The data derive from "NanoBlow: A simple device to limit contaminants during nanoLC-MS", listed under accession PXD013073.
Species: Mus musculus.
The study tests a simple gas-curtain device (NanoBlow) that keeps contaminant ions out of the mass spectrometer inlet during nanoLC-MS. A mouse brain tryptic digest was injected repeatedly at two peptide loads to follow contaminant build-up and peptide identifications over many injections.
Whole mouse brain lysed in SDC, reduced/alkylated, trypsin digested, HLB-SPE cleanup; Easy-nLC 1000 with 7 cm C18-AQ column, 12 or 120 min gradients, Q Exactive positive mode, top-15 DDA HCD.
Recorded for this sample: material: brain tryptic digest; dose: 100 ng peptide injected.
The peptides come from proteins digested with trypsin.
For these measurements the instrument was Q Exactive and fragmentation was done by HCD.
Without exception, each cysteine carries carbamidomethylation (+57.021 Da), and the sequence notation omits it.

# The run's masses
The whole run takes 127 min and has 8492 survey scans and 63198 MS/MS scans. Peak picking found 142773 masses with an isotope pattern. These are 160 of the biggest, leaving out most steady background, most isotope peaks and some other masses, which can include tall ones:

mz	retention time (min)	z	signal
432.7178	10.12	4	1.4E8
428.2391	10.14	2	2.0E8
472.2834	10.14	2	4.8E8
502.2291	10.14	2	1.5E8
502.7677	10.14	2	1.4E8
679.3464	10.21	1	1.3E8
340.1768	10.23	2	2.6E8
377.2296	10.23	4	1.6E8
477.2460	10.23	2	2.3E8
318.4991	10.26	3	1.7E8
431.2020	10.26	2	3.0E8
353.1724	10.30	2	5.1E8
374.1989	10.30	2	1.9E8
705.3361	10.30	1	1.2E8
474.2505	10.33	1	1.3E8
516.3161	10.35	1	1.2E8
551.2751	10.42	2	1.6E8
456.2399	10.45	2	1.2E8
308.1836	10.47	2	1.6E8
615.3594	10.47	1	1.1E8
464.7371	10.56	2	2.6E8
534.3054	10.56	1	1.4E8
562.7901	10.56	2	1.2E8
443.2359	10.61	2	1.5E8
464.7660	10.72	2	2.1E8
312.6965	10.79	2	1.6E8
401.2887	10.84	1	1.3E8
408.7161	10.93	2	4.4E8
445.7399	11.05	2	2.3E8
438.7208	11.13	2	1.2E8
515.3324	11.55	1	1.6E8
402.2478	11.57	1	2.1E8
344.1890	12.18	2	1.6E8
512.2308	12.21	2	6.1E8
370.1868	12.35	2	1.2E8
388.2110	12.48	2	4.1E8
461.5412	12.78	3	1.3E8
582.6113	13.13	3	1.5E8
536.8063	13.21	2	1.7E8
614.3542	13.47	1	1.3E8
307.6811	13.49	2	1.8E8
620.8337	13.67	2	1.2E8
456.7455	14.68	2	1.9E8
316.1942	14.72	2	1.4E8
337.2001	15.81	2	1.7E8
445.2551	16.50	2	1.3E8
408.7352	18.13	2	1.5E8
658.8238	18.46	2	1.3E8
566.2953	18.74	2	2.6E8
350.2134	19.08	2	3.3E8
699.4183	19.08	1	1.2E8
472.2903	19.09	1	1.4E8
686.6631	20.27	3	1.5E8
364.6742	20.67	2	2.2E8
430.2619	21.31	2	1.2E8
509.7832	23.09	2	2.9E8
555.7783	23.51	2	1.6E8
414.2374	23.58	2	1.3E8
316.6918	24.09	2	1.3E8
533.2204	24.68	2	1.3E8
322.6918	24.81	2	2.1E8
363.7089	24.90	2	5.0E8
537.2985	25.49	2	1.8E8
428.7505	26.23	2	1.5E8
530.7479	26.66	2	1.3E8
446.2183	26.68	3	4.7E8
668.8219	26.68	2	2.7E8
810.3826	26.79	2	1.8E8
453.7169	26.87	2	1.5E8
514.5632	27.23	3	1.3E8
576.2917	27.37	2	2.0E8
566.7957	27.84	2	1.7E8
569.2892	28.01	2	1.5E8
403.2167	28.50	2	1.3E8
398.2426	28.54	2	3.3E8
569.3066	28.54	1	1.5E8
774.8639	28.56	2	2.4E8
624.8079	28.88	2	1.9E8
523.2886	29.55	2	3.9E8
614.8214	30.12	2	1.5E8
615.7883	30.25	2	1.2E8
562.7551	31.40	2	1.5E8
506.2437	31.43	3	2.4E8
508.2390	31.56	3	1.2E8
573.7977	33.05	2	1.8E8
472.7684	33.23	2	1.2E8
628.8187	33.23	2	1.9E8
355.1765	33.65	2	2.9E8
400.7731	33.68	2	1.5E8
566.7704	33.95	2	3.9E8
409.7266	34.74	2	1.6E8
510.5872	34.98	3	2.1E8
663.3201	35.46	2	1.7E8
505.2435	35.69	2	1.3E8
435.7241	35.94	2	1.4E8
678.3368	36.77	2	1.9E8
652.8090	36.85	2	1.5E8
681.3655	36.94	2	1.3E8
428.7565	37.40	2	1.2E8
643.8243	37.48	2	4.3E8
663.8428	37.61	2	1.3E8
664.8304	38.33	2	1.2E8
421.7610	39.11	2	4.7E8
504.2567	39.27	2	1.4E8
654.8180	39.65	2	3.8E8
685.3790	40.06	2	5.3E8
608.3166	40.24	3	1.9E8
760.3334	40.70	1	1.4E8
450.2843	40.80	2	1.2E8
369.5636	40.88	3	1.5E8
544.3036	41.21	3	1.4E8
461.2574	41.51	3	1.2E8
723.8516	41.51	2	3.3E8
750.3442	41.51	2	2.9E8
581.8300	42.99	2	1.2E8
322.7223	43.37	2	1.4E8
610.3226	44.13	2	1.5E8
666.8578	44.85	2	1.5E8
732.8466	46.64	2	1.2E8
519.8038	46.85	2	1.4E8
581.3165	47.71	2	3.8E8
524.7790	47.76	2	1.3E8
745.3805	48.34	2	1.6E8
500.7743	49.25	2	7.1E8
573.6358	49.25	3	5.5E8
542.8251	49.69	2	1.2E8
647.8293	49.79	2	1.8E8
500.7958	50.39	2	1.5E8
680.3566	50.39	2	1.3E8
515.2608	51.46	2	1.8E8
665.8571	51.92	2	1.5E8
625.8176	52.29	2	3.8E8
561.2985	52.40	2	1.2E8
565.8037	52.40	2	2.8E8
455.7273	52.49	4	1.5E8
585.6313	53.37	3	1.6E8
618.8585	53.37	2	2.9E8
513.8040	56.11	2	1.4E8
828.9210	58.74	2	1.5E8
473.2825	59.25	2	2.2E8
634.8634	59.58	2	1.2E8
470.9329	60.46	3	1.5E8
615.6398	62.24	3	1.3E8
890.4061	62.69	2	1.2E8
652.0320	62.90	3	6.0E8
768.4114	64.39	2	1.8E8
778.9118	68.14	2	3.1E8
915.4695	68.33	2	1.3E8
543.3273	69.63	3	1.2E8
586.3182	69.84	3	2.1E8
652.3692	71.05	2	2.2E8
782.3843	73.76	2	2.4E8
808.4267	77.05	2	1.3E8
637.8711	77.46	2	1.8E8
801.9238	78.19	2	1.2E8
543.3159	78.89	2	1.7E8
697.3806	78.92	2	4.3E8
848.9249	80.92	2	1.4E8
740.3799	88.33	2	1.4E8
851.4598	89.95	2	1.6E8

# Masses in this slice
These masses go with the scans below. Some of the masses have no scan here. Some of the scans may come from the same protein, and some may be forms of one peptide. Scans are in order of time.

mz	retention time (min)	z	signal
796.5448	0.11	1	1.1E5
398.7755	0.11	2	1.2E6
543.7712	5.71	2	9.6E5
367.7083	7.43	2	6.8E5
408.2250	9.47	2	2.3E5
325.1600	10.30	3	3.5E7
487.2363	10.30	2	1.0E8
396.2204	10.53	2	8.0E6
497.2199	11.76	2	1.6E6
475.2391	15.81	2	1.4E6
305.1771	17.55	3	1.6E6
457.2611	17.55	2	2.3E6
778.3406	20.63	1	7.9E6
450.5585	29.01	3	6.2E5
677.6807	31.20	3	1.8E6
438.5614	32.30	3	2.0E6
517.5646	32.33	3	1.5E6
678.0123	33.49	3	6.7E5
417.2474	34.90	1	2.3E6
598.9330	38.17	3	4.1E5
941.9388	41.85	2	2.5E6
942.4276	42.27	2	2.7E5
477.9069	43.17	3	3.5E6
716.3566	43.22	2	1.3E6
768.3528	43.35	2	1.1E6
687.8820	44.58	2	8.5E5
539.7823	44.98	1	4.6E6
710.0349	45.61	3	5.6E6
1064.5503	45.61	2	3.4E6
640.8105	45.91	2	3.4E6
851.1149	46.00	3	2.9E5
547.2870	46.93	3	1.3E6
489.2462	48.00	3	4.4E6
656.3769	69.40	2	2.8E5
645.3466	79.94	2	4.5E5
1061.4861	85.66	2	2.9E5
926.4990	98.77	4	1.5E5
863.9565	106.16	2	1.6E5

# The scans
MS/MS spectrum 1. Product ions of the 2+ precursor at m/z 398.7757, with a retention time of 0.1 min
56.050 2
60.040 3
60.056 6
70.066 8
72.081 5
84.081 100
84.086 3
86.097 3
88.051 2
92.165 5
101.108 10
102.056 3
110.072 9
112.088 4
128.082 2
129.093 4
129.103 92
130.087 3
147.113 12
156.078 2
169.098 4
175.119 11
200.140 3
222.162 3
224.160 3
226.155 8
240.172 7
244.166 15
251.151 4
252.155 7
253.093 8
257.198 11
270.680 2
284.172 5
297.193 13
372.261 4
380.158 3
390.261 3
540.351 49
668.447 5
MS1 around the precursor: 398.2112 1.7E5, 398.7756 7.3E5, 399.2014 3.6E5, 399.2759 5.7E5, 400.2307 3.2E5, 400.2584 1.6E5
Ion assignments: 147.113 (y1 +K), 244.166 (y2 +P), 372.261 (y3 +K), 540.351 (y5 +PA), 270.680 (y5²⁺), 668.447 (y6 +K), 257.198 (b2 +KK), 129.103 (y1-H2O), 130.087 (y1-NH3), 226.155 (y2-H2O), 240.172 (b2-NH3), 101.108 (a1), 390.261 (precursor-NH3²⁺), 297.193 (int. KPA), 70.066 (immonium P), 84.081 (immonium K-NH3)
Likeliest peptide: KKPAKPK
Estimated confidence: 0.99

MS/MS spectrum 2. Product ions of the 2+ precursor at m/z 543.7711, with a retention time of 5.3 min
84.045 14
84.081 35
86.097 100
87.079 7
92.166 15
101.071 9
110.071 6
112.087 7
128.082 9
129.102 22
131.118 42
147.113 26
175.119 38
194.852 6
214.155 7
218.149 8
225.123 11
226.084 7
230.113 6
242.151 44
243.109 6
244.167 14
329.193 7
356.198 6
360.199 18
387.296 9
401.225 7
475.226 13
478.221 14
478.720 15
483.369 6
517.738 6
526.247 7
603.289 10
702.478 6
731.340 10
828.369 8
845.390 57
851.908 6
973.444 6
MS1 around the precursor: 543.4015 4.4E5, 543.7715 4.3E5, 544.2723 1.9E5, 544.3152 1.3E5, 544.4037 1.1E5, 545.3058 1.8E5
Ion assignments: 175.119 (y1 +R), 360.199 (y3 +GQ), 475.226 (y4 +N(deam)), 603.289 (y5 +Q), 731.340 (y6 +Q), 845.390 (y7 +N), 973.444 (y8 +Q), 242.151 (b2 +LQ), 356.198 (b3 +N), 828.369 (y7-NH3), 478.720 (y8-NH3²⁺), 225.123 (b2-NH3), 214.155 (a2), 243.109 (int. QN), 84.045 (immonium Q-NH3), 86.097 (immonium L/I), 101.071 (immonium Q), 112.087 (immonium R-NH3)
Likeliest peptide: LQNQQN(deam)GQR
Estimated confidence: 0.98

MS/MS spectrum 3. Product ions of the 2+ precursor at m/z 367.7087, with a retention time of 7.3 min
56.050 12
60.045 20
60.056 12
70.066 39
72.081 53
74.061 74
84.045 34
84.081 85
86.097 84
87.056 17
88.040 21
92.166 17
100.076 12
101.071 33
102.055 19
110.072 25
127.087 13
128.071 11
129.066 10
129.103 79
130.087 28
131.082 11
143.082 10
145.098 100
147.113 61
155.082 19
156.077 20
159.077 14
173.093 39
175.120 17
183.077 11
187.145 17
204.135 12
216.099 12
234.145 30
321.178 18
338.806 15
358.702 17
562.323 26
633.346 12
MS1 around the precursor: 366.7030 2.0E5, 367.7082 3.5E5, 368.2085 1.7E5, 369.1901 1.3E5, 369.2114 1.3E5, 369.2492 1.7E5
Ion assignments: 147.113 (y1 +K), 234.145 (y2 +S), 562.323 (y5 +NTI), 173.093 (b2 +TA), 129.103 (y1-H2O), 130.087 (y1-NH3), 155.082 (b2-H2O), 74.061 (a1), 145.098 (a2), 358.702 (precursor-H2O²⁺), 216.099 (int. NT), 60.045 (immonium S), 84.081 (immonium K-NH3), 86.097 (immonium L/I), 87.056 (immonium N)
Likeliest peptide: TANTISK
Estimated confidence: 0.95

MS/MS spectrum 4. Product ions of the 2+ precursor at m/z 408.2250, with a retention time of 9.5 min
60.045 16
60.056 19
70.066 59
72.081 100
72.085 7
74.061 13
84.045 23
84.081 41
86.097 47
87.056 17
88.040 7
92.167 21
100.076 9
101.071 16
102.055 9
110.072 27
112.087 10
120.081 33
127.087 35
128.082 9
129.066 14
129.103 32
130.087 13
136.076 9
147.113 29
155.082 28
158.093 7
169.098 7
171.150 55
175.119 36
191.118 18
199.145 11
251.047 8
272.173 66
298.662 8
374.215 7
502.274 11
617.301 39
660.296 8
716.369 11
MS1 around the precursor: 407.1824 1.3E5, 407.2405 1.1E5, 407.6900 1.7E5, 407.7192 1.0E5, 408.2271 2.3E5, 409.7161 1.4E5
Ion assignments: 175.119 (y1 +R), 374.215 (y3 +AQ), 502.274 (y4 +Q), 617.301 (y5 +D), 716.369 (y6 +V), 199.145 (b2 +VV), 158.093 (y1-NH3), 171.150 (a2), 72.081 (immonium V), 84.045 (immonium Q-NH3), 88.040 (immonium D), 101.071 (immonium Q), 112.087 (immonium R-NH3)
Likeliest peptide: VVDQAQR
Estimated confidence: 0.99

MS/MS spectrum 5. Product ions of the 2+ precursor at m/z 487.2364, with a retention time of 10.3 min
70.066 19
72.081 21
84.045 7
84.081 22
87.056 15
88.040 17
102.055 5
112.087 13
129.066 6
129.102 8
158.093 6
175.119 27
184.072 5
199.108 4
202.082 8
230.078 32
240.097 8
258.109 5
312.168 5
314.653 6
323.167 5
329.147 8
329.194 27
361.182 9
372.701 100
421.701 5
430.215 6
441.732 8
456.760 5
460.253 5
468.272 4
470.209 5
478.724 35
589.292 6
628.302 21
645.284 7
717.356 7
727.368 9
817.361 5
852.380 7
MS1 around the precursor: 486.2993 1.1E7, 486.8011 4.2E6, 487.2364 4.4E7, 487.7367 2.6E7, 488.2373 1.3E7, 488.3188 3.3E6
Ion assignments: 175.119 (y1 +R), 329.194 (y3 +PG), 323.167 (y5²⁺ +CR), 372.701 (y6²⁺ +V), 430.215 (y7²⁺ +D), 230.078 (b2 +ND), 329.147 (b3 +V), 645.284 (b5 +CR), 158.093 (y1-NH3), 312.168 (y3-NH3), 468.272 (y4-NH3), 628.302 (y5-NH3), 314.653 (y5-NH3²⁺), 727.368 (y6-NH3), 421.701 (y7-NH3²⁺), 87.056 (a1), 202.082 (a2), 478.724 (precursor-NH3²⁺), 70.066 (immonium P), 72.081 (immonium V), 88.040 (immonium D), 112.087 (immonium R-NH3)
Likeliest peptide: NDVCRPGR
Estimated confidence: 0.99

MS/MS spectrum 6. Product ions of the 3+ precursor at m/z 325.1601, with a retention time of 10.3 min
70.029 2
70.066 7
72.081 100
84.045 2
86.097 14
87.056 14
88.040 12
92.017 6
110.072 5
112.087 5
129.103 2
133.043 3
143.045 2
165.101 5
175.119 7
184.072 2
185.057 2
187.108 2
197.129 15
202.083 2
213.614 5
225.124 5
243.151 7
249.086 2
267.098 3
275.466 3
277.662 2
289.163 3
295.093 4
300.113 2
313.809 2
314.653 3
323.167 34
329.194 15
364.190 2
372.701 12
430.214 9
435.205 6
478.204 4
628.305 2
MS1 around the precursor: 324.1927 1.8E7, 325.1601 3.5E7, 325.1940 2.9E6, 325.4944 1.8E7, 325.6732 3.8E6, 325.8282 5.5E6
The same neutral mass as scan 5, in a different charge state and at about the same time. Shared peaks include scan 5's y1, y3, y5²⁺, y6²⁺ and y7²⁺.
Ion assignments: 175.119 (y1 +R), 329.194 (y3 +PG), 165.101 (y3²⁺), 243.151 (y4²⁺ +R), 323.167 (y5²⁺ +C), 372.701 (y6²⁺ +V), 430.214 (y7²⁺ +D), 628.305 (y5-NH3), 314.653 (y5-NH3²⁺), 364.190 (y6-NH3²⁺), 87.056 (a1), 202.083 (a2), 70.066 (immonium P), 72.081 (immonium V), 88.040 (immonium D), 112.087 (immonium R-NH3), 133.043 (immonium C(cam))
Likeliest peptide: NDVCRPGR
Estimated confidence: 0.99

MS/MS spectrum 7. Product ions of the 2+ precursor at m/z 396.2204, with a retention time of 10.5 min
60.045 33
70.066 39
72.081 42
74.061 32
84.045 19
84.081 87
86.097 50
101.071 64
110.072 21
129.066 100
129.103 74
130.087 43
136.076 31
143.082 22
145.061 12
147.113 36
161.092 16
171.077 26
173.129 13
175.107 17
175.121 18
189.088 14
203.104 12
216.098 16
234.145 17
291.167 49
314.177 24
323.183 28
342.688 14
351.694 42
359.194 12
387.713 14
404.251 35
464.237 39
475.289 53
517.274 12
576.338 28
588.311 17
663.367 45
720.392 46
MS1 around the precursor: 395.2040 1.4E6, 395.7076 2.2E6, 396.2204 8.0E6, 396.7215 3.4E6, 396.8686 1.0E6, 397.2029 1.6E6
Ion assignments: 147.113 (y1 +K), 234.145 (y2 +S), 291.167 (y3 +G), 404.251 (y4 +L), 475.289 (y5 +A), 576.338 (y6 +T), 663.367 (y7 +S), 720.392 (y8 +G), 129.066 (b2 +AG), 216.098 (b3 +S), 129.103 (y1-H2O), 130.087 (y1-NH3), 323.183 (y7-H2O²⁺), 351.694 (y8-H2O²⁺), 101.071 (a2), 145.061 (int. GS), 161.092 (int. ST-CO), 171.077 (int. ST-H2O), 189.088 (int. ST), 60.045 (immonium S), 74.061 (immonium T), 84.081 (immonium K-NH3), 86.097 (immonium L/I)
Likeliest peptide: AGSTALGSK
Estimated confidence: 0.99

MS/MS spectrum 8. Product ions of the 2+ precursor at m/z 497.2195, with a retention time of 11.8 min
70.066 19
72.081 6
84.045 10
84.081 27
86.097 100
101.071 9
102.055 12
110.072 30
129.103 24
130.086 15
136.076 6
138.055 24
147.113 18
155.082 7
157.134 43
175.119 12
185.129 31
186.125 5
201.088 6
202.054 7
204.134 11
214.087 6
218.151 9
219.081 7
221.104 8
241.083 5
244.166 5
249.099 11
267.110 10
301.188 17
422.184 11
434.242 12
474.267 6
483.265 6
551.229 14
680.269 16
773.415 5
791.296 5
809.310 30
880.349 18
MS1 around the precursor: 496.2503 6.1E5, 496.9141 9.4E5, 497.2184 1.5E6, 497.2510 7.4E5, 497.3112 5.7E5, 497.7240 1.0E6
Ion assignments: 175.119 (y1 +R), 422.184 (y3 +SC), 551.229 (y4 +E), 680.269 (y5 +E), 809.310 (y6 +E), 880.349 (y7 +A), 185.129 (b2 +LA), 267.110 (y4-H2O²⁺), 791.296 (y6-H2O), 157.134 (a2), 201.088 (int. AE), 84.045 (immonium E-H2O), 86.097 (immonium L/I), 102.055 (immonium E)
Likeliest peptide: LAEEESCR
Estimated confidence: 0.99

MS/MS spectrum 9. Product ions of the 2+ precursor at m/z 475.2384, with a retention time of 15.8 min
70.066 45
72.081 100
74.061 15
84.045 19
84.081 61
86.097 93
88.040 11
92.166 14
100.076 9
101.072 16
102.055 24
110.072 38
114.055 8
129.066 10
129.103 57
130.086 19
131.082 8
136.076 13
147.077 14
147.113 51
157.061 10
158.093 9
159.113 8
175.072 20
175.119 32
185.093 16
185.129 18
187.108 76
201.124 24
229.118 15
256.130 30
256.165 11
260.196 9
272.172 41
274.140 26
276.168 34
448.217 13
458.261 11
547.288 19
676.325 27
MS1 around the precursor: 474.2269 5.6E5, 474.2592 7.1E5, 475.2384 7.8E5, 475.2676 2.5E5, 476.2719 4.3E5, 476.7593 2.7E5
Ion assignments: 175.119 (y1 +R), 276.168 (y2 +T), 448.217 (y4 +GD), 547.288 (y5 +V), 676.325 (y6 +E), 175.072 (b2 +SS), 274.140 (b3 +V), 158.093 (y1-NH3), 157.061 (b2-H2O), 256.130 (b3-H2O), 147.077 (a2), 72.081 (immonium V), 74.061 (immonium T), 84.045 (immonium E-H2O), 88.040 (immonium D), 102.055 (immonium E)
Likeliest peptide: SSVEVGDTR
Estimated confidence: 0.99

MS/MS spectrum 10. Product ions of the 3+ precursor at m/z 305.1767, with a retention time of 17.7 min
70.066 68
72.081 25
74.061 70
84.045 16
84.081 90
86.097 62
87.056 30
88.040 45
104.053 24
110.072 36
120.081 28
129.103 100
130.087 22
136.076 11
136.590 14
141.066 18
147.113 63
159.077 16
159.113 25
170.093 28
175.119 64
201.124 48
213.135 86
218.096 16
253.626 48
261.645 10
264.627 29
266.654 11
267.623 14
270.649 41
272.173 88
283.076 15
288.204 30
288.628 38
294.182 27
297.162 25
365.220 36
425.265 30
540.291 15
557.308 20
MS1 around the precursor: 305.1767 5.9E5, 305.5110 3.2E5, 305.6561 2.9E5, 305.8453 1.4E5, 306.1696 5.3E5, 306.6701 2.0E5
Ion assignments: 175.119 (y1 +R), 272.173 (y2 +P), 136.590 (y2²⁺), 557.308 (y5 +PST), 88.040 (a1), 201.124 (a2), 70.066 (immonium P), 74.061 (immonium T), 84.081 (immonium K-NH3), 86.097 (immonium L/I)
Likeliest peptide: DLKPSTPR
Estimated confidence: 0.90

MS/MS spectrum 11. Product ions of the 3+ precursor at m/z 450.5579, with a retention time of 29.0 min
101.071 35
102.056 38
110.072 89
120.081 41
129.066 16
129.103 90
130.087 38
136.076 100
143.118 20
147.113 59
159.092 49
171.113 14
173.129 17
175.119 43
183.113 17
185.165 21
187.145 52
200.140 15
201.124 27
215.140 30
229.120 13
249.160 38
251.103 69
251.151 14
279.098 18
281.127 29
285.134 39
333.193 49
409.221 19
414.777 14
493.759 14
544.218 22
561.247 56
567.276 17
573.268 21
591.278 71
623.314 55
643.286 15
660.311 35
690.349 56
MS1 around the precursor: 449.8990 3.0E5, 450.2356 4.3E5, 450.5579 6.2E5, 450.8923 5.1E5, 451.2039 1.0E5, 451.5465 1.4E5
Ion assignments: 147.113 (y1 +K), 333.193 (y2 +W), 591.278 (y4 +EE), 690.349 (y5 +V), 561.247 (b5), 281.127 (b5²⁺), 660.311 (b6 +V), 129.103 (y1-H2O), 130.087 (y1-NH3), 573.268 (y4-H2O), 544.218 (b5-NH3), 643.286 (b6-NH3), 101.071 (immonium Q), 102.056 (immonium E), 159.092 (immonium W)
Likeliest peptide: KSCGQVVEEWK
Estimated confidence: 0.99

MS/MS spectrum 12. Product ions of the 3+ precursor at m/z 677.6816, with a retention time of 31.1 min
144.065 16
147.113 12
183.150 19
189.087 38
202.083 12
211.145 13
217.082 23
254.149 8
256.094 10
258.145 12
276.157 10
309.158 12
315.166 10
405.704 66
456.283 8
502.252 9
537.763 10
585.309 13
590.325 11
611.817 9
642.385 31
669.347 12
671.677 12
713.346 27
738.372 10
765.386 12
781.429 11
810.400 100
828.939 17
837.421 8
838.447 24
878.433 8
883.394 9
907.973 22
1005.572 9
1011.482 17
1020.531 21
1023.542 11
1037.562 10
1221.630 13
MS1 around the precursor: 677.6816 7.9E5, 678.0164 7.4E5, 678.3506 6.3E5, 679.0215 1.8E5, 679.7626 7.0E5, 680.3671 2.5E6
Ion assignments: 147.113 (y1 +K), 276.157 (y2 +E), 502.252 (y4 +PE), 713.346 (y6 +PN), 810.400 (y7 +P), 405.704 (y7²⁺), 1020.531 (y9 +PL), 828.939 (y15²⁺), 907.973 (y17²⁺ +GT), 217.082 (b2 +DT), 883.394 (b9), 1011.482 (b10 +K), 1221.630 (b12 +PL), 765.386 (b15²⁺ +PPN), 878.433 (b17²⁺ +PE), 258.145 (y2-H2O), 256.094 (b3-H2O), 189.087 (a2), 671.677 (precursor-H2O³⁺), 183.150 (int. PL-CO), 211.145 (int. PL), 309.158 (int. PPN)
Likeliest peptide: DTGTLNHGSKPLPPNPEEK
Estimated confidence: 0.99

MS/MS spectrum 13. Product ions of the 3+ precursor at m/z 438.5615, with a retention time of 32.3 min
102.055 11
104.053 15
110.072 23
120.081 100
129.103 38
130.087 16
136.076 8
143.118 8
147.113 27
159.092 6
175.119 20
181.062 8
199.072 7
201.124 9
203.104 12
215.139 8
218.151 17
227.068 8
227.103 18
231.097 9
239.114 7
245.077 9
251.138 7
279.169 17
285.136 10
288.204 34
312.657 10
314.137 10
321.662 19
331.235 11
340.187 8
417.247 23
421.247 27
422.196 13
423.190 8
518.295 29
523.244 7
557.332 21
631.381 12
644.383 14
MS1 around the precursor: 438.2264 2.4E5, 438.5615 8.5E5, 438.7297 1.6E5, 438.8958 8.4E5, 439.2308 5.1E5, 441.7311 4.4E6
Ion assignments: 147.113 (y1 +K), 218.151 (y2 +A), 331.235 (y3 +I), 557.332 (y5 +PE), 279.169 (y5²⁺), 285.136 (b2 +FH), 422.196 (b3 +H), 523.244 (b4 +T), 129.103 (y1-H2O), 130.087 (y1-NH3), 201.124 (y2-NH3), 227.103 (int. PE), 239.114 (int. HT), 314.137 (int. SPE), 340.187 (int. PEI), 102.055 (immonium E), 110.072 (immonium H), 120.081 (immonium F)
Likeliest peptide: FHHTFSPEIAK
Estimated confidence: 0.99

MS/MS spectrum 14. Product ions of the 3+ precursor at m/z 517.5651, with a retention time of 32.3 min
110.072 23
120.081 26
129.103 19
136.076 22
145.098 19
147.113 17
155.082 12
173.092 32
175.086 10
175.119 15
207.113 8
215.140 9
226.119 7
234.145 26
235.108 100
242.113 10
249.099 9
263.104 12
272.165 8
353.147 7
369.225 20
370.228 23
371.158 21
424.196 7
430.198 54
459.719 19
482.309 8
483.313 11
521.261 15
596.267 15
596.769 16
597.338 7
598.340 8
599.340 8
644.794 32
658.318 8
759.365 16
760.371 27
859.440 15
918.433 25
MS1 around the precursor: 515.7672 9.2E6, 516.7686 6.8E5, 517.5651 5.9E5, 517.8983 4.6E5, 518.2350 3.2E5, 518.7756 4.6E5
Ion assignments: 147.113 (y1 +K), 234.145 (y2 +S), 521.261 (y5 +SAE), 658.318 (y6 +H), 918.433 (y8 +PY), 459.719 (y8²⁺), 596.267 (y11²⁺ +GSE), 644.794 (y12²⁺ +P), 430.198 (y12³⁺), 263.104 (b2 +DF), 129.103 (y1-H2O), 173.092 (y3-H2O²⁺), 235.108 (a2), 155.082 (int. PG), 242.113 (int. PGS), 371.158 (int. PGSE), 110.072 (immonium H), 120.081 (immonium F), 136.076 (immonium Y), 596.769 (y11²⁺ 13C)
Likeliest peptide: DFPGSEPYHSAESK
Estimated confidence: 0.99

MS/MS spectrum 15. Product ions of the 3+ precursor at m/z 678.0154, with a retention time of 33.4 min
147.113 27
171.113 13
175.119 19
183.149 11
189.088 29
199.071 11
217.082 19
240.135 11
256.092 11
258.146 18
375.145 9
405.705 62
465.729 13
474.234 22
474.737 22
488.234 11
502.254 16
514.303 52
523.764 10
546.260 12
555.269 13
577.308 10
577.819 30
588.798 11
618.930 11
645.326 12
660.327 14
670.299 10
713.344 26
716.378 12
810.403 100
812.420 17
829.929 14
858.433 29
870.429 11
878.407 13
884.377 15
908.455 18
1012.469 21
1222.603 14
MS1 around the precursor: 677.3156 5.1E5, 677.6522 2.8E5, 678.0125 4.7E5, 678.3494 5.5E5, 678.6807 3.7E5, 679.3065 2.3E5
Against scan 12, this peptide measures about 1.00 Da heavier. Shared peaks include that scan's b2, y1, y4, y6, y7 and y7²⁺. Moved by the same mass, divided by the ion's charge: scan 12's b9 to 884.377, b10 to 1012.469, y17²⁺ to 908.455.
Ion assignments: 147.113 (y1 +K), 502.254 (y4 +PEE), 713.344 (y6 +PN), 810.403 (y7 +P), 405.705 (y7²⁺), 908.455 (y17²⁺), 217.082 (b2 +DT), 375.145 (b4 +GT), 488.234 (b5 +L), 884.377 (b9), 1012.469 (b10 +K), 555.269 (b11²⁺ +P), 1222.603 (b12 +L), 660.327 (b13²⁺ +P), 258.146 (y2-H2O), 199.071 (b2-H2O), 256.092 (b3-H2O), 546.260 (b11-H2O²⁺), 870.429 (b17-NH3²⁺), 189.088 (a2)
Likeliest peptide: DTGTLN(deam)HGSKPLPPNPEEK
Estimated confidence: 0.90

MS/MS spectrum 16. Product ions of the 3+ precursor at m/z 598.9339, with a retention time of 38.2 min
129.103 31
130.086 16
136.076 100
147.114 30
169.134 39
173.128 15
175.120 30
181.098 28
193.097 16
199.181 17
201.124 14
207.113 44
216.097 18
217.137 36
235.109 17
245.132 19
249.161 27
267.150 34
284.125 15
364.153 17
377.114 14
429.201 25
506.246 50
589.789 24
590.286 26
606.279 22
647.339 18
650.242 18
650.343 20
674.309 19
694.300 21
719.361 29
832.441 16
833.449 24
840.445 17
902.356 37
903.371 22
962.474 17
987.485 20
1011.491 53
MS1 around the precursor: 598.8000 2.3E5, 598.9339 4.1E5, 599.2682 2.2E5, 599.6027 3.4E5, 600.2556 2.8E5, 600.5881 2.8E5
Ion assignments: 175.120 (y1 +R), 1011.491 (y9), 506.246 (y9²⁺), 694.300 (y12²⁺ +CTD), 245.132 (b2 +IM), 217.137 (a2), 284.125 (int. PGE), 377.114 (int. CTD), 136.076 (immonium Y)
Likeliest peptide: IMYCTDPGEVEHSTR
Estimated confidence: 0.90

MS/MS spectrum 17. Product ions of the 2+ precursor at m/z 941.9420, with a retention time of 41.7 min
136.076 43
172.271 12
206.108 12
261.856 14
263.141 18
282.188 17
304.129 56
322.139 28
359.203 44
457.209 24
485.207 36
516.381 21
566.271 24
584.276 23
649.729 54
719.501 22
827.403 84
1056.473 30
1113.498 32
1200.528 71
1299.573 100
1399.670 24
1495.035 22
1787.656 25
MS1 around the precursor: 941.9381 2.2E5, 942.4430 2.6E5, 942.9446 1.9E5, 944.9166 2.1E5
Ion assignments: 359.203 (y3 +PSR), 1113.498 (y11), 1200.528 (y12 +S), 1299.573 (y13 +V), 322.139 (b3 +ASY), 485.207 (b4 +Y), 584.276 (b5 +V), 827.403 (b8 +VSG), 1056.473 (b10 +ND), 304.129 (b3-H2O), 566.271 (b5-H2O), 457.209 (a4), 263.141 (int. YV), 136.076 (immonium Y)
Likeliest peptide: ASYYVVSGNDPANGEPSR
Estimated confidence: 0.90

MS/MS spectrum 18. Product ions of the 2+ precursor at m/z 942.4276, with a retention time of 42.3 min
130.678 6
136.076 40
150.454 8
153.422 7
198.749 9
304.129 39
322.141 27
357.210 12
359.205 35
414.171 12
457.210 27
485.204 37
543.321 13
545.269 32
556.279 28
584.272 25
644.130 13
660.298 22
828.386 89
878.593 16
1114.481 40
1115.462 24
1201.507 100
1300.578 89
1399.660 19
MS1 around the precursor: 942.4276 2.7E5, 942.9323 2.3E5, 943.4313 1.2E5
Relative to scan 17, the neutral mass is about 0.97 Da heavier. The peaks in common include scan 17's b3, b4, b5 and y3. Moved by the same mass: scan 17's y11 to 1114.481, y12 to 1201.507.
Ion assignments: 359.205 (y3 +PSR), 545.269 (y5 +GE), 660.298 (y6 +N(deam)), 828.386 (y8 +PA), 1114.481 (y11 +GND), 1201.507 (y12 +S), 1300.578 (y13 +V), 1399.660 (y14 +V), 322.141 (b3 +ASY), 485.204 (b4 +Y), 584.272 (b5 +V), 304.129 (b3-H2O), 457.210 (a4), 556.279 (a5), 136.076 (immonium Y)
Likeliest peptide: ASYYVVSGNDPAN(deam)GEPSR
Estimated confidence: 0.99

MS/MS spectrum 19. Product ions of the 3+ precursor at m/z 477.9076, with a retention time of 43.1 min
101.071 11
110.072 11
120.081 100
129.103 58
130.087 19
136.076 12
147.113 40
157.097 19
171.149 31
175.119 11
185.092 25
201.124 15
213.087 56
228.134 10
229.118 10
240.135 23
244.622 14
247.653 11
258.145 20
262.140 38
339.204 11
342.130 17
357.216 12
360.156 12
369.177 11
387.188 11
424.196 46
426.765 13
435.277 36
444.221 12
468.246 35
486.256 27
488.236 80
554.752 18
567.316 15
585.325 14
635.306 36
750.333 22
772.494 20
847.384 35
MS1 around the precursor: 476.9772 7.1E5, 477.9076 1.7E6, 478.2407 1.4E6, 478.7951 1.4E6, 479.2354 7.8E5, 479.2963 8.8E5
Ion assignments: 147.113 (y1 +K), 262.140 (y2 +D), 488.236 (y4 +PE), 244.622 (y4²⁺), 635.306 (y5 +F), 750.333 (y6 +D), 847.384 (y7 +P), 424.196 (y7²⁺), 258.145 (b2 +EK), 387.188 (b3 +E), 486.256 (b4 +V), 585.325 (b5 +V), 129.103 (y1-H2O), 130.087 (y1-NH3), 240.135 (b2-H2O), 369.177 (b3-H2O), 185.092 (b3-H2O²⁺), 468.246 (b4-H2O), 567.316 (b5-H2O), 201.124 (int. EV-CO), 213.087 (int. PD), 229.118 (int. EV), 339.204 (int. KEV-H2O), 342.130 (int. PED), 357.216 (int. KEV), 360.156 (int. PDF), 120.081 (immonium F)
Likeliest peptide: EKEVVPDFPEDK
Estimated confidence: 0.99

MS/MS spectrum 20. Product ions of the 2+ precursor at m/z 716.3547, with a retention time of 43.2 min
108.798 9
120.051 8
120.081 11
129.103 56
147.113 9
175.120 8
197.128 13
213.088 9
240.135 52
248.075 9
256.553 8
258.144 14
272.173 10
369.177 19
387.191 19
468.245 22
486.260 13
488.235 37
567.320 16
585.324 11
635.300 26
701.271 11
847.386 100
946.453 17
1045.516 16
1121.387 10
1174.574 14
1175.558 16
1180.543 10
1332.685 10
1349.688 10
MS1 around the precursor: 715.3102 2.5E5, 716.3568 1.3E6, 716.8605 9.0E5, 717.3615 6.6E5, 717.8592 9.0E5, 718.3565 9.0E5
The same neutral mass as scan 19, in a different charge state and at about the same time. The peaks in common include scan 19's b2, b3, b4, b5, y1, y4, y5 and y7.
Ion assignments: 147.113 (y1 +K), 488.235 (y4 +PED), 635.300 (y5 +F), 847.386 (y7 +PD), 946.453 (y8 +V), 1045.516 (y9 +V), 1174.574 (y10 +E), 258.144 (b2 +EK), 387.191 (b3 +E), 486.260 (b4 +V), 585.324 (b5 +V), 129.103 (y1-H2O), 240.135 (b2-H2O), 369.177 (b3-H2O), 468.245 (b4-H2O), 567.320 (b5-H2O), 197.128 (int. VP), 213.088 (int. PD), 120.081 (immonium F)
Likeliest peptide: EKEVVPDFPEDK
Estimated confidence: 0.99

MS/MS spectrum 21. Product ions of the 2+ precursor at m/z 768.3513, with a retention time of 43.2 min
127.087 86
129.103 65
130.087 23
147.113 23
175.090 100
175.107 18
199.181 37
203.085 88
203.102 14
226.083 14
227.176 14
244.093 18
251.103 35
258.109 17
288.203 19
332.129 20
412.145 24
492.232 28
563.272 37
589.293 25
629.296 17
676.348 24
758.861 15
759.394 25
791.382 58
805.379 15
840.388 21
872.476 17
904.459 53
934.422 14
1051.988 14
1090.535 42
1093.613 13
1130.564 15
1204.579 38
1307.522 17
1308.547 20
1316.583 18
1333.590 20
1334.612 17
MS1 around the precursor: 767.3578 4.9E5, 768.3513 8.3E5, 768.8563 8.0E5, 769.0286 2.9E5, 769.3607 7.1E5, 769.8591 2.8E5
Ion assignments: 147.113 (y1 +K), 492.232 (y4 +SEE), 563.272 (y5 +A), 676.348 (y6 +L), 791.382 (y7 +D), 904.459 (y8 +I), 1090.535 (y10 +GE), 1204.579 (y11 +N), 1333.590 (y12 +E), 203.085 (b2 +AM), 332.129 (b3 +E), 129.103 (y1-H2O), 130.087 (y1-NH3), 1316.583 (y12-NH3), 175.090 (a2), 226.083 (int. EN-H2O), 244.093 (int. EN)
Likeliest peptide: AMENGEIDLASEEK
Estimated confidence: 0.99

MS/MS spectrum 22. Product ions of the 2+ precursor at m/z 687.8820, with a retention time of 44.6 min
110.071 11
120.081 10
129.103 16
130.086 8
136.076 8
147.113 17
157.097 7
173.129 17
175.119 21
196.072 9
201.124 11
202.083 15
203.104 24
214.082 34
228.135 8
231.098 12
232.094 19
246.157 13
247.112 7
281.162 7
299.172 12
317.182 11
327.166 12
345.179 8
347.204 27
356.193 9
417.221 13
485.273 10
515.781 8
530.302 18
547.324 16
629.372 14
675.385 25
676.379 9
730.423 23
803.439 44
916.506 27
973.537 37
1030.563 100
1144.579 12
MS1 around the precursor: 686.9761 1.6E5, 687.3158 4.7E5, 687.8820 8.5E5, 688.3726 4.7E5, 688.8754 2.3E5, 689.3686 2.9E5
Ion assignments: 175.119 (y1 +R), 246.157 (y2 +A), 347.204 (y3 +T), 547.324 (y5 +TV), 675.385 (y6 +Q), 803.439 (y7 +Q), 916.506 (y8 +L), 973.537 (y9 +G), 1030.563 (y10 +G), 515.781 (y10²⁺), 232.094 (b3 +GSS), 345.179 (b4 +L), 530.302 (y5-NH3), 214.082 (b3-H2O), 327.166 (b4-H2O), 317.182 (a4), 173.129 (int. SL-CO), 201.124 (int. SL), 228.135 (int. LGG), 299.172 (int. GLQ), 356.193 (int. GGLQ)
Likeliest peptide: GSSLGGLQQTVTAR
Estimated confidence: 0.90

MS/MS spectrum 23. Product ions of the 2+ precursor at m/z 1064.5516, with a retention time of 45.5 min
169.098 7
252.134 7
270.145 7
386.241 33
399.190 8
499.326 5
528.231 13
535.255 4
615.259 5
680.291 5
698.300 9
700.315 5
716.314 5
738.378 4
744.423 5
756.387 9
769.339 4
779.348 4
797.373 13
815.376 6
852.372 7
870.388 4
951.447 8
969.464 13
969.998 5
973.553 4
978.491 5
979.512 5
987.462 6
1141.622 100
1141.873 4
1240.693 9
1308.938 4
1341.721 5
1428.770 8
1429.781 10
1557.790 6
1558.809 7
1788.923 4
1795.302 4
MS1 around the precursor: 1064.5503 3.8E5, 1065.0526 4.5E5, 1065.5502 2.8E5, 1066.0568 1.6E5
Ion assignments: 386.241 (y4), 499.326 (y5 +L), 744.423 (y8 +SSA), 1141.622 (y12), 1240.693 (y13 +V), 1341.721 (y14 +T), 1428.770 (y15 +S), 1557.790 (y16 +E), 978.491 (y20²⁺), 270.145 (b3 +ATP), 700.315 (b7), 987.462 (b10 +STV), 969.998 (y20-NH3²⁺), 252.134 (b3-H2O), 769.339 (b8-H2O), 870.388 (b9-H2O), 969.464 (b10-H2O), 169.098 (int. PA), 399.190 (int. PATE), 528.231 (int. PATEE), 615.259 (int. PATEES), 1429.781 (y15 13C)
Likeliest peptide: ATPATEESTVPATQSSALPAAK
Estimated confidence: 0.90

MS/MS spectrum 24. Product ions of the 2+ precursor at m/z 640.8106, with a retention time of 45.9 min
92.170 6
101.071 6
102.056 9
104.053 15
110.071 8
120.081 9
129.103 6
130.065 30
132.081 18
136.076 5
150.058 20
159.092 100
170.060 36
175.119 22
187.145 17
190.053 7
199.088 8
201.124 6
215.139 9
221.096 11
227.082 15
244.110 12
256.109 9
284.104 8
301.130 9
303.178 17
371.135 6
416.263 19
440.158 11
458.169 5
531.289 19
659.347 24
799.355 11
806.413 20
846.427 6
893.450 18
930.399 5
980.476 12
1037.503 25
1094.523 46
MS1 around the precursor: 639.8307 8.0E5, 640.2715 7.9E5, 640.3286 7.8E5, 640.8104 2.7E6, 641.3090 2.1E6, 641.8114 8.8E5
Ion assignments: 175.119 (y1 +R), 303.178 (y2 +Q), 416.263 (y3 +I), 531.289 (y4 +D), 659.347 (y5 +Q), 806.413 (y6 +F), 893.450 (y7 +S), 980.476 (y8 +S), 1037.503 (y9 +G), 1094.523 (y10 +G), 244.110 (b2 +WG), 301.130 (b3 +G), 101.071 (immonium Q), 120.081 (immonium F), 159.092 (immonium W)
Likeliest peptide: WGGSSFQDIQR
Estimated confidence: 0.99

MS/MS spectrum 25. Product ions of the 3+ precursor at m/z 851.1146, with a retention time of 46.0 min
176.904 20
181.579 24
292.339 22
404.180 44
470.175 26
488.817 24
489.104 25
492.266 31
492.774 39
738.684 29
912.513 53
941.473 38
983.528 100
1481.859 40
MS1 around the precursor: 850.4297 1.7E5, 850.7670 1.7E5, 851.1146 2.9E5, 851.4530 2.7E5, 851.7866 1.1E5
Ion assignments: none made
Likeliest peptide: unassigned

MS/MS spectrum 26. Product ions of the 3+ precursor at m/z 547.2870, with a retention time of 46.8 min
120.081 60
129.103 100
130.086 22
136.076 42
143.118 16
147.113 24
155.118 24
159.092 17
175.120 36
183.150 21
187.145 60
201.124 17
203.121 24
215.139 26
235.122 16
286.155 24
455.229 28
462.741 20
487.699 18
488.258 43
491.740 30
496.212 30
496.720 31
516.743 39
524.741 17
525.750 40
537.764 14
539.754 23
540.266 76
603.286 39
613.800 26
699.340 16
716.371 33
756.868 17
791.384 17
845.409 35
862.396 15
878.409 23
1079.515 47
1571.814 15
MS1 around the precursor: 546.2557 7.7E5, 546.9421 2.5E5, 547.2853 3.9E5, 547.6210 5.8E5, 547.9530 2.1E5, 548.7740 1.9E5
Ion assignments: 175.120 (y1 +R), 488.258 (y5), 603.286 (y6 +D), 716.371 (y7 +L), 845.409 (y8 +E), 491.740 (y9²⁺ +H), 540.266 (y10²⁺ +P), 613.800 (y11²⁺ +F), 462.741 (b7²⁺), 699.340 (y7-NH3), 286.155 (int. VW), 120.081 (immonium F), 159.092 (immonium W)
Likeliest peptide: KVWFPHELDGQGAR
Estimated confidence: 0.99

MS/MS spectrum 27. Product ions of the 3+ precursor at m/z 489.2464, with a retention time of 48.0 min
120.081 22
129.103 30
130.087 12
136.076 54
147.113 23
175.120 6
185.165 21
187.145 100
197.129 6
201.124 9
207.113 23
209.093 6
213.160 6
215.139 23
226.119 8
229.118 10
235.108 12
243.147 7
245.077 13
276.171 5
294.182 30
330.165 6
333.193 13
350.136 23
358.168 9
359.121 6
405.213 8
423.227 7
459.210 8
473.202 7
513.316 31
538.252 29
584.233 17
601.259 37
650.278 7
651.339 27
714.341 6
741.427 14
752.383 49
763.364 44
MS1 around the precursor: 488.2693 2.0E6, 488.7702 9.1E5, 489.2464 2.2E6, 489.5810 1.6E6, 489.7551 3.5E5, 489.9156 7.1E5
Ion assignments: 147.113 (y1 +K), 294.182 (y2 +F), 423.227 (y3 +E), 538.252 (y4 +D), 651.339 (y5 +L), 752.383 (y6 +T), 243.147 (b2 +NK), 358.168 (b3 +D), 473.202 (b4 +D), 601.259 (b5 +Q), 714.341 (b6 +I), 129.103 (y1-H2O), 130.087 (y1-NH3), 276.171 (y2-H2O), 405.213 (y3-H2O), 226.119 (b2-NH3), 584.233 (b5-NH3), 330.165 (int. TLD), 359.121 (int. DDQ), 459.210 (int. TLDE), 120.081 (immonium F)
Likeliest peptide: NKDDQITLDEFK
Estimated confidence: 0.99

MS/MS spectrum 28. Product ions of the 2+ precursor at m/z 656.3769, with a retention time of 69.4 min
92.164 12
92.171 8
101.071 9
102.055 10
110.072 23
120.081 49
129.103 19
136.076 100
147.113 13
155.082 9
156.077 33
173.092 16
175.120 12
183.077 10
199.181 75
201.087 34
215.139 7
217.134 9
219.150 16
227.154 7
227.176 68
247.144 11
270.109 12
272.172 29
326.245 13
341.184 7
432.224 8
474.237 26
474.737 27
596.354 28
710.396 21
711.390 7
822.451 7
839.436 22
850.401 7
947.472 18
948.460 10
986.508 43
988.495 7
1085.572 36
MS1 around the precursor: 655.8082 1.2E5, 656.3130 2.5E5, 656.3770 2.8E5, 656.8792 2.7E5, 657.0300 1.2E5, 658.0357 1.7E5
Ion assignments: 175.120 (y1 +R), 272.172 (y2 +P), 596.354 (y5 +PNI), 710.396 (y6 +N), 839.436 (y7 +E), 986.508 (y8 +F), 1085.572 (y9 +V), 227.176 (b2 +LI), 326.245 (b3 +V), 199.181 (a2), 219.150 (int. VF-CO), 247.144 (int. VF), 102.055 (immonium E), 120.081 (immonium F)
Likeliest peptide: LIVFENPNIPR
Estimated confidence: 0.99

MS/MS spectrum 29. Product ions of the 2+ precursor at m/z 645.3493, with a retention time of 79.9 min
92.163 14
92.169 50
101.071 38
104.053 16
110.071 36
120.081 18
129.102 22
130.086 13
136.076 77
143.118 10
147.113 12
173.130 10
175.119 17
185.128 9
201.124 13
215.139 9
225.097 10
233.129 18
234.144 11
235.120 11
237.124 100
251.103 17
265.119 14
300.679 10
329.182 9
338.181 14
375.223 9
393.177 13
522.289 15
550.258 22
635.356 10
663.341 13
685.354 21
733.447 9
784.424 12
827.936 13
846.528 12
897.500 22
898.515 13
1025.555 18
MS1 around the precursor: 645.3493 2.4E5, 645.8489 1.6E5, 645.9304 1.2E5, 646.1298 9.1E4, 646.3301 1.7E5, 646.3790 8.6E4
Ion assignments: 147.113 (y1 +K), 375.223 (y3 +LD), 522.289 (y4 +F), 685.354 (y5 +Y), 784.424 (y6 +V), 897.500 (y7 +L), 1025.555 (y8 +Q), 265.119 (b2 +TY), 393.177 (b3 +Q), 129.102 (y1-H2O), 130.086 (y1-NH3), 237.124 (a2), 101.071 (immonium Q), 120.081 (immonium F), 136.076 (immonium Y)
Likeliest peptide: TYQLVYFLDK
Estimated confidence: 0.99

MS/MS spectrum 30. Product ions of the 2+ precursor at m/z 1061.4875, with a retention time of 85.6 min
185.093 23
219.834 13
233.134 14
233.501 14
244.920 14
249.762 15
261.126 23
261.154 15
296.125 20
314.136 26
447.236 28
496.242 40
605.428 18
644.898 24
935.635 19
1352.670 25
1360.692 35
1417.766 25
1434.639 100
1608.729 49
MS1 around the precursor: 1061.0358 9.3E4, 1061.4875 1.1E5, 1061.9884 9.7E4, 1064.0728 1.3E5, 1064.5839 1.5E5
Ion assignments: 261.154 (y3 +GGK), 447.236 (y4 +W), 1434.639 (y13), 1608.729 (y15 +SS), 185.093 (b2 +SP), 314.136 (b3 +E), 296.125 (b3-H2O), 496.242 (b5-H2O)
Likeliest peptide: SPESLSSPAMEDLAMEWGGK
Estimated confidence: 0.90

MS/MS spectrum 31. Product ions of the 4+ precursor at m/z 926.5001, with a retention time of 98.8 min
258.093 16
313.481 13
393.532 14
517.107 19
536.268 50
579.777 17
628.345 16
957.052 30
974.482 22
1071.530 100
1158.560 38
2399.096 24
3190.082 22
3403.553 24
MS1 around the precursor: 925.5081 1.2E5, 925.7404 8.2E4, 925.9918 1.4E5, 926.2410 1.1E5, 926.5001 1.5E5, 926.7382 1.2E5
Ion assignments: 628.345 (y6), 1071.530 (y11), 536.268 (y11²⁺)
Likeliest peptide: RGPNKFFFQMSHPIPSYLIALAIGDLASAEVGPR via the M+3 peak
Estimated confidence: 0.50
Alternative assignments: RGPN(deam)KFFFQMSHPIPSYLIALAIGDLASAEVGPR via the M+2 peak, probability 0.10; another sequence or form, probability 0.40

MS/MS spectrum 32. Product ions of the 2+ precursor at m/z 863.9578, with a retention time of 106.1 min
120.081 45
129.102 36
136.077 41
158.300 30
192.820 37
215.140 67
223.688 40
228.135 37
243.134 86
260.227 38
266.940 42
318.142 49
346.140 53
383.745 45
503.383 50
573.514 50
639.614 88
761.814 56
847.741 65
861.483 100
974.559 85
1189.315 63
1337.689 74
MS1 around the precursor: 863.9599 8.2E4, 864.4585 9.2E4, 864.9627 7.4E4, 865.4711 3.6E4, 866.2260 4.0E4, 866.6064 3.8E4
Ion assignments: 861.483 (y8), 974.559 (y9 +I), 1337.689 (y12 +SEF), 243.134 (b2 +IE), 215.140 (a2), 120.081 (immonium F)
Likeliest peptide: IEFSEFIQALSVTSR
Estimated confidence: 0.90

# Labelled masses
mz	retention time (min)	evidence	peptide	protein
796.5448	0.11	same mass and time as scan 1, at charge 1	KKPAKPK	Lgi1 (or a close relative)
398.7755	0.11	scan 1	KKPAKPK	Lgi1 (or a close relative)
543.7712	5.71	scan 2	LQNQQN(deam)GQR	Slc25a22
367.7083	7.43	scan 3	TANTISK	Prkcb
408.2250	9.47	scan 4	VVDQAQR	Actr3b
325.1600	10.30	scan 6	NDVCRPGR	Atp1b2
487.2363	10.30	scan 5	NDVCRPGR	Atp1b2
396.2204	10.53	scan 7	AGSTALGSK	Map1a
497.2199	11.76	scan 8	LAEEESCR	Glg1
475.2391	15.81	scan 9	SSVEVGDTR	Gabrg2
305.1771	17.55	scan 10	DLKPSTPR	Npm1
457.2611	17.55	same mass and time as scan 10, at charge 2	DLKPSTPR	Npm1
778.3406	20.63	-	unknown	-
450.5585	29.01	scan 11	KSCGQVVEEWK	Atp1b2
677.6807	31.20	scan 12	DTGTLNHGSKPLPPNPEEK	Pak1
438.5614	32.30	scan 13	FHHTFSPEIAK	Pdia4
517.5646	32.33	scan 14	DFPGSEPYHSAESK	Septin4
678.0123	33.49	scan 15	DTGTLN(deam)HGSKPLPPNPEEK	Pak1
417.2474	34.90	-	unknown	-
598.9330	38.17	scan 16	IMYCTDPGEVEHSTR	Sez6l
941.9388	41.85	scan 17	ASYYVVSGNDPANGEPSR	Map1a
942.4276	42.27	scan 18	ASYYVVSGNDPAN(deam)GEPSR	Map1a
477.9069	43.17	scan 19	EKEVVPDFPEDK	Map1a
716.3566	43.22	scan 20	EKEVVPDFPEDK	Map1a
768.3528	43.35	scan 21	AMENGEIDLASEEK	Osbpl1a
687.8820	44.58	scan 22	GSSLGGLQQTVTAR	Ptprs
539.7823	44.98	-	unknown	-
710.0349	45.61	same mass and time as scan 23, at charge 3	ATPATEESTVPATQSSALPAAK	Camkv
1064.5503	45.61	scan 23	ATPATEESTVPATQSSALPAAK	Camkv
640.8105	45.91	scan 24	WGGSSFQDIQR	Lgi1
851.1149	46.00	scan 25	unknown	-
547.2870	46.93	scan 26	KVWFPHELDGQGAR	Map1a
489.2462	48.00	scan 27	NKDDQITLDEFK	Vsnl1
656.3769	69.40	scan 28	LIVFENPNIPR	Igsf21
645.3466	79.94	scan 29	TYQLVYFLDK	Rnpep
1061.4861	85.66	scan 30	SPESLSSPAMEDLAMEWGGK	Map1a
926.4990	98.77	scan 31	RGPNKFFFQMSHPIPSYLIALAIGDLASAEVGPR via the M+3 peak (only a guess)	Rnpep, if the peptide is right
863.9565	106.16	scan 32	IEFSEFIQALSVTSR	Ncs1

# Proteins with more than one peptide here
- Scans 1 and 24: 2 peptides of Leucine-rich glioma-inactivated protein 1 (Lgi1, Q9JIA1). These scans cover residues 35-41 and 460-470 of its 557 residues. 1 of the peptides could also come from a close relative.
- Scans 5, 6 and 11: 2 peptides of Sodium/potassium-transporting ATPase subunit beta-2 (Atp1b2, P14231). These scans cover residues 8-18 and 126-133 of its 290 residues.
- Scans 7, 17, 18, 19, 20, 26 and 30: 5 peptides of Microtubule-associated protein 1A (Map1a, Q9QYR6). These scans cover residues 591-602, 1310-1329, 1677-1690, 2649-2657 and 2690-2707 of its 2776 residues.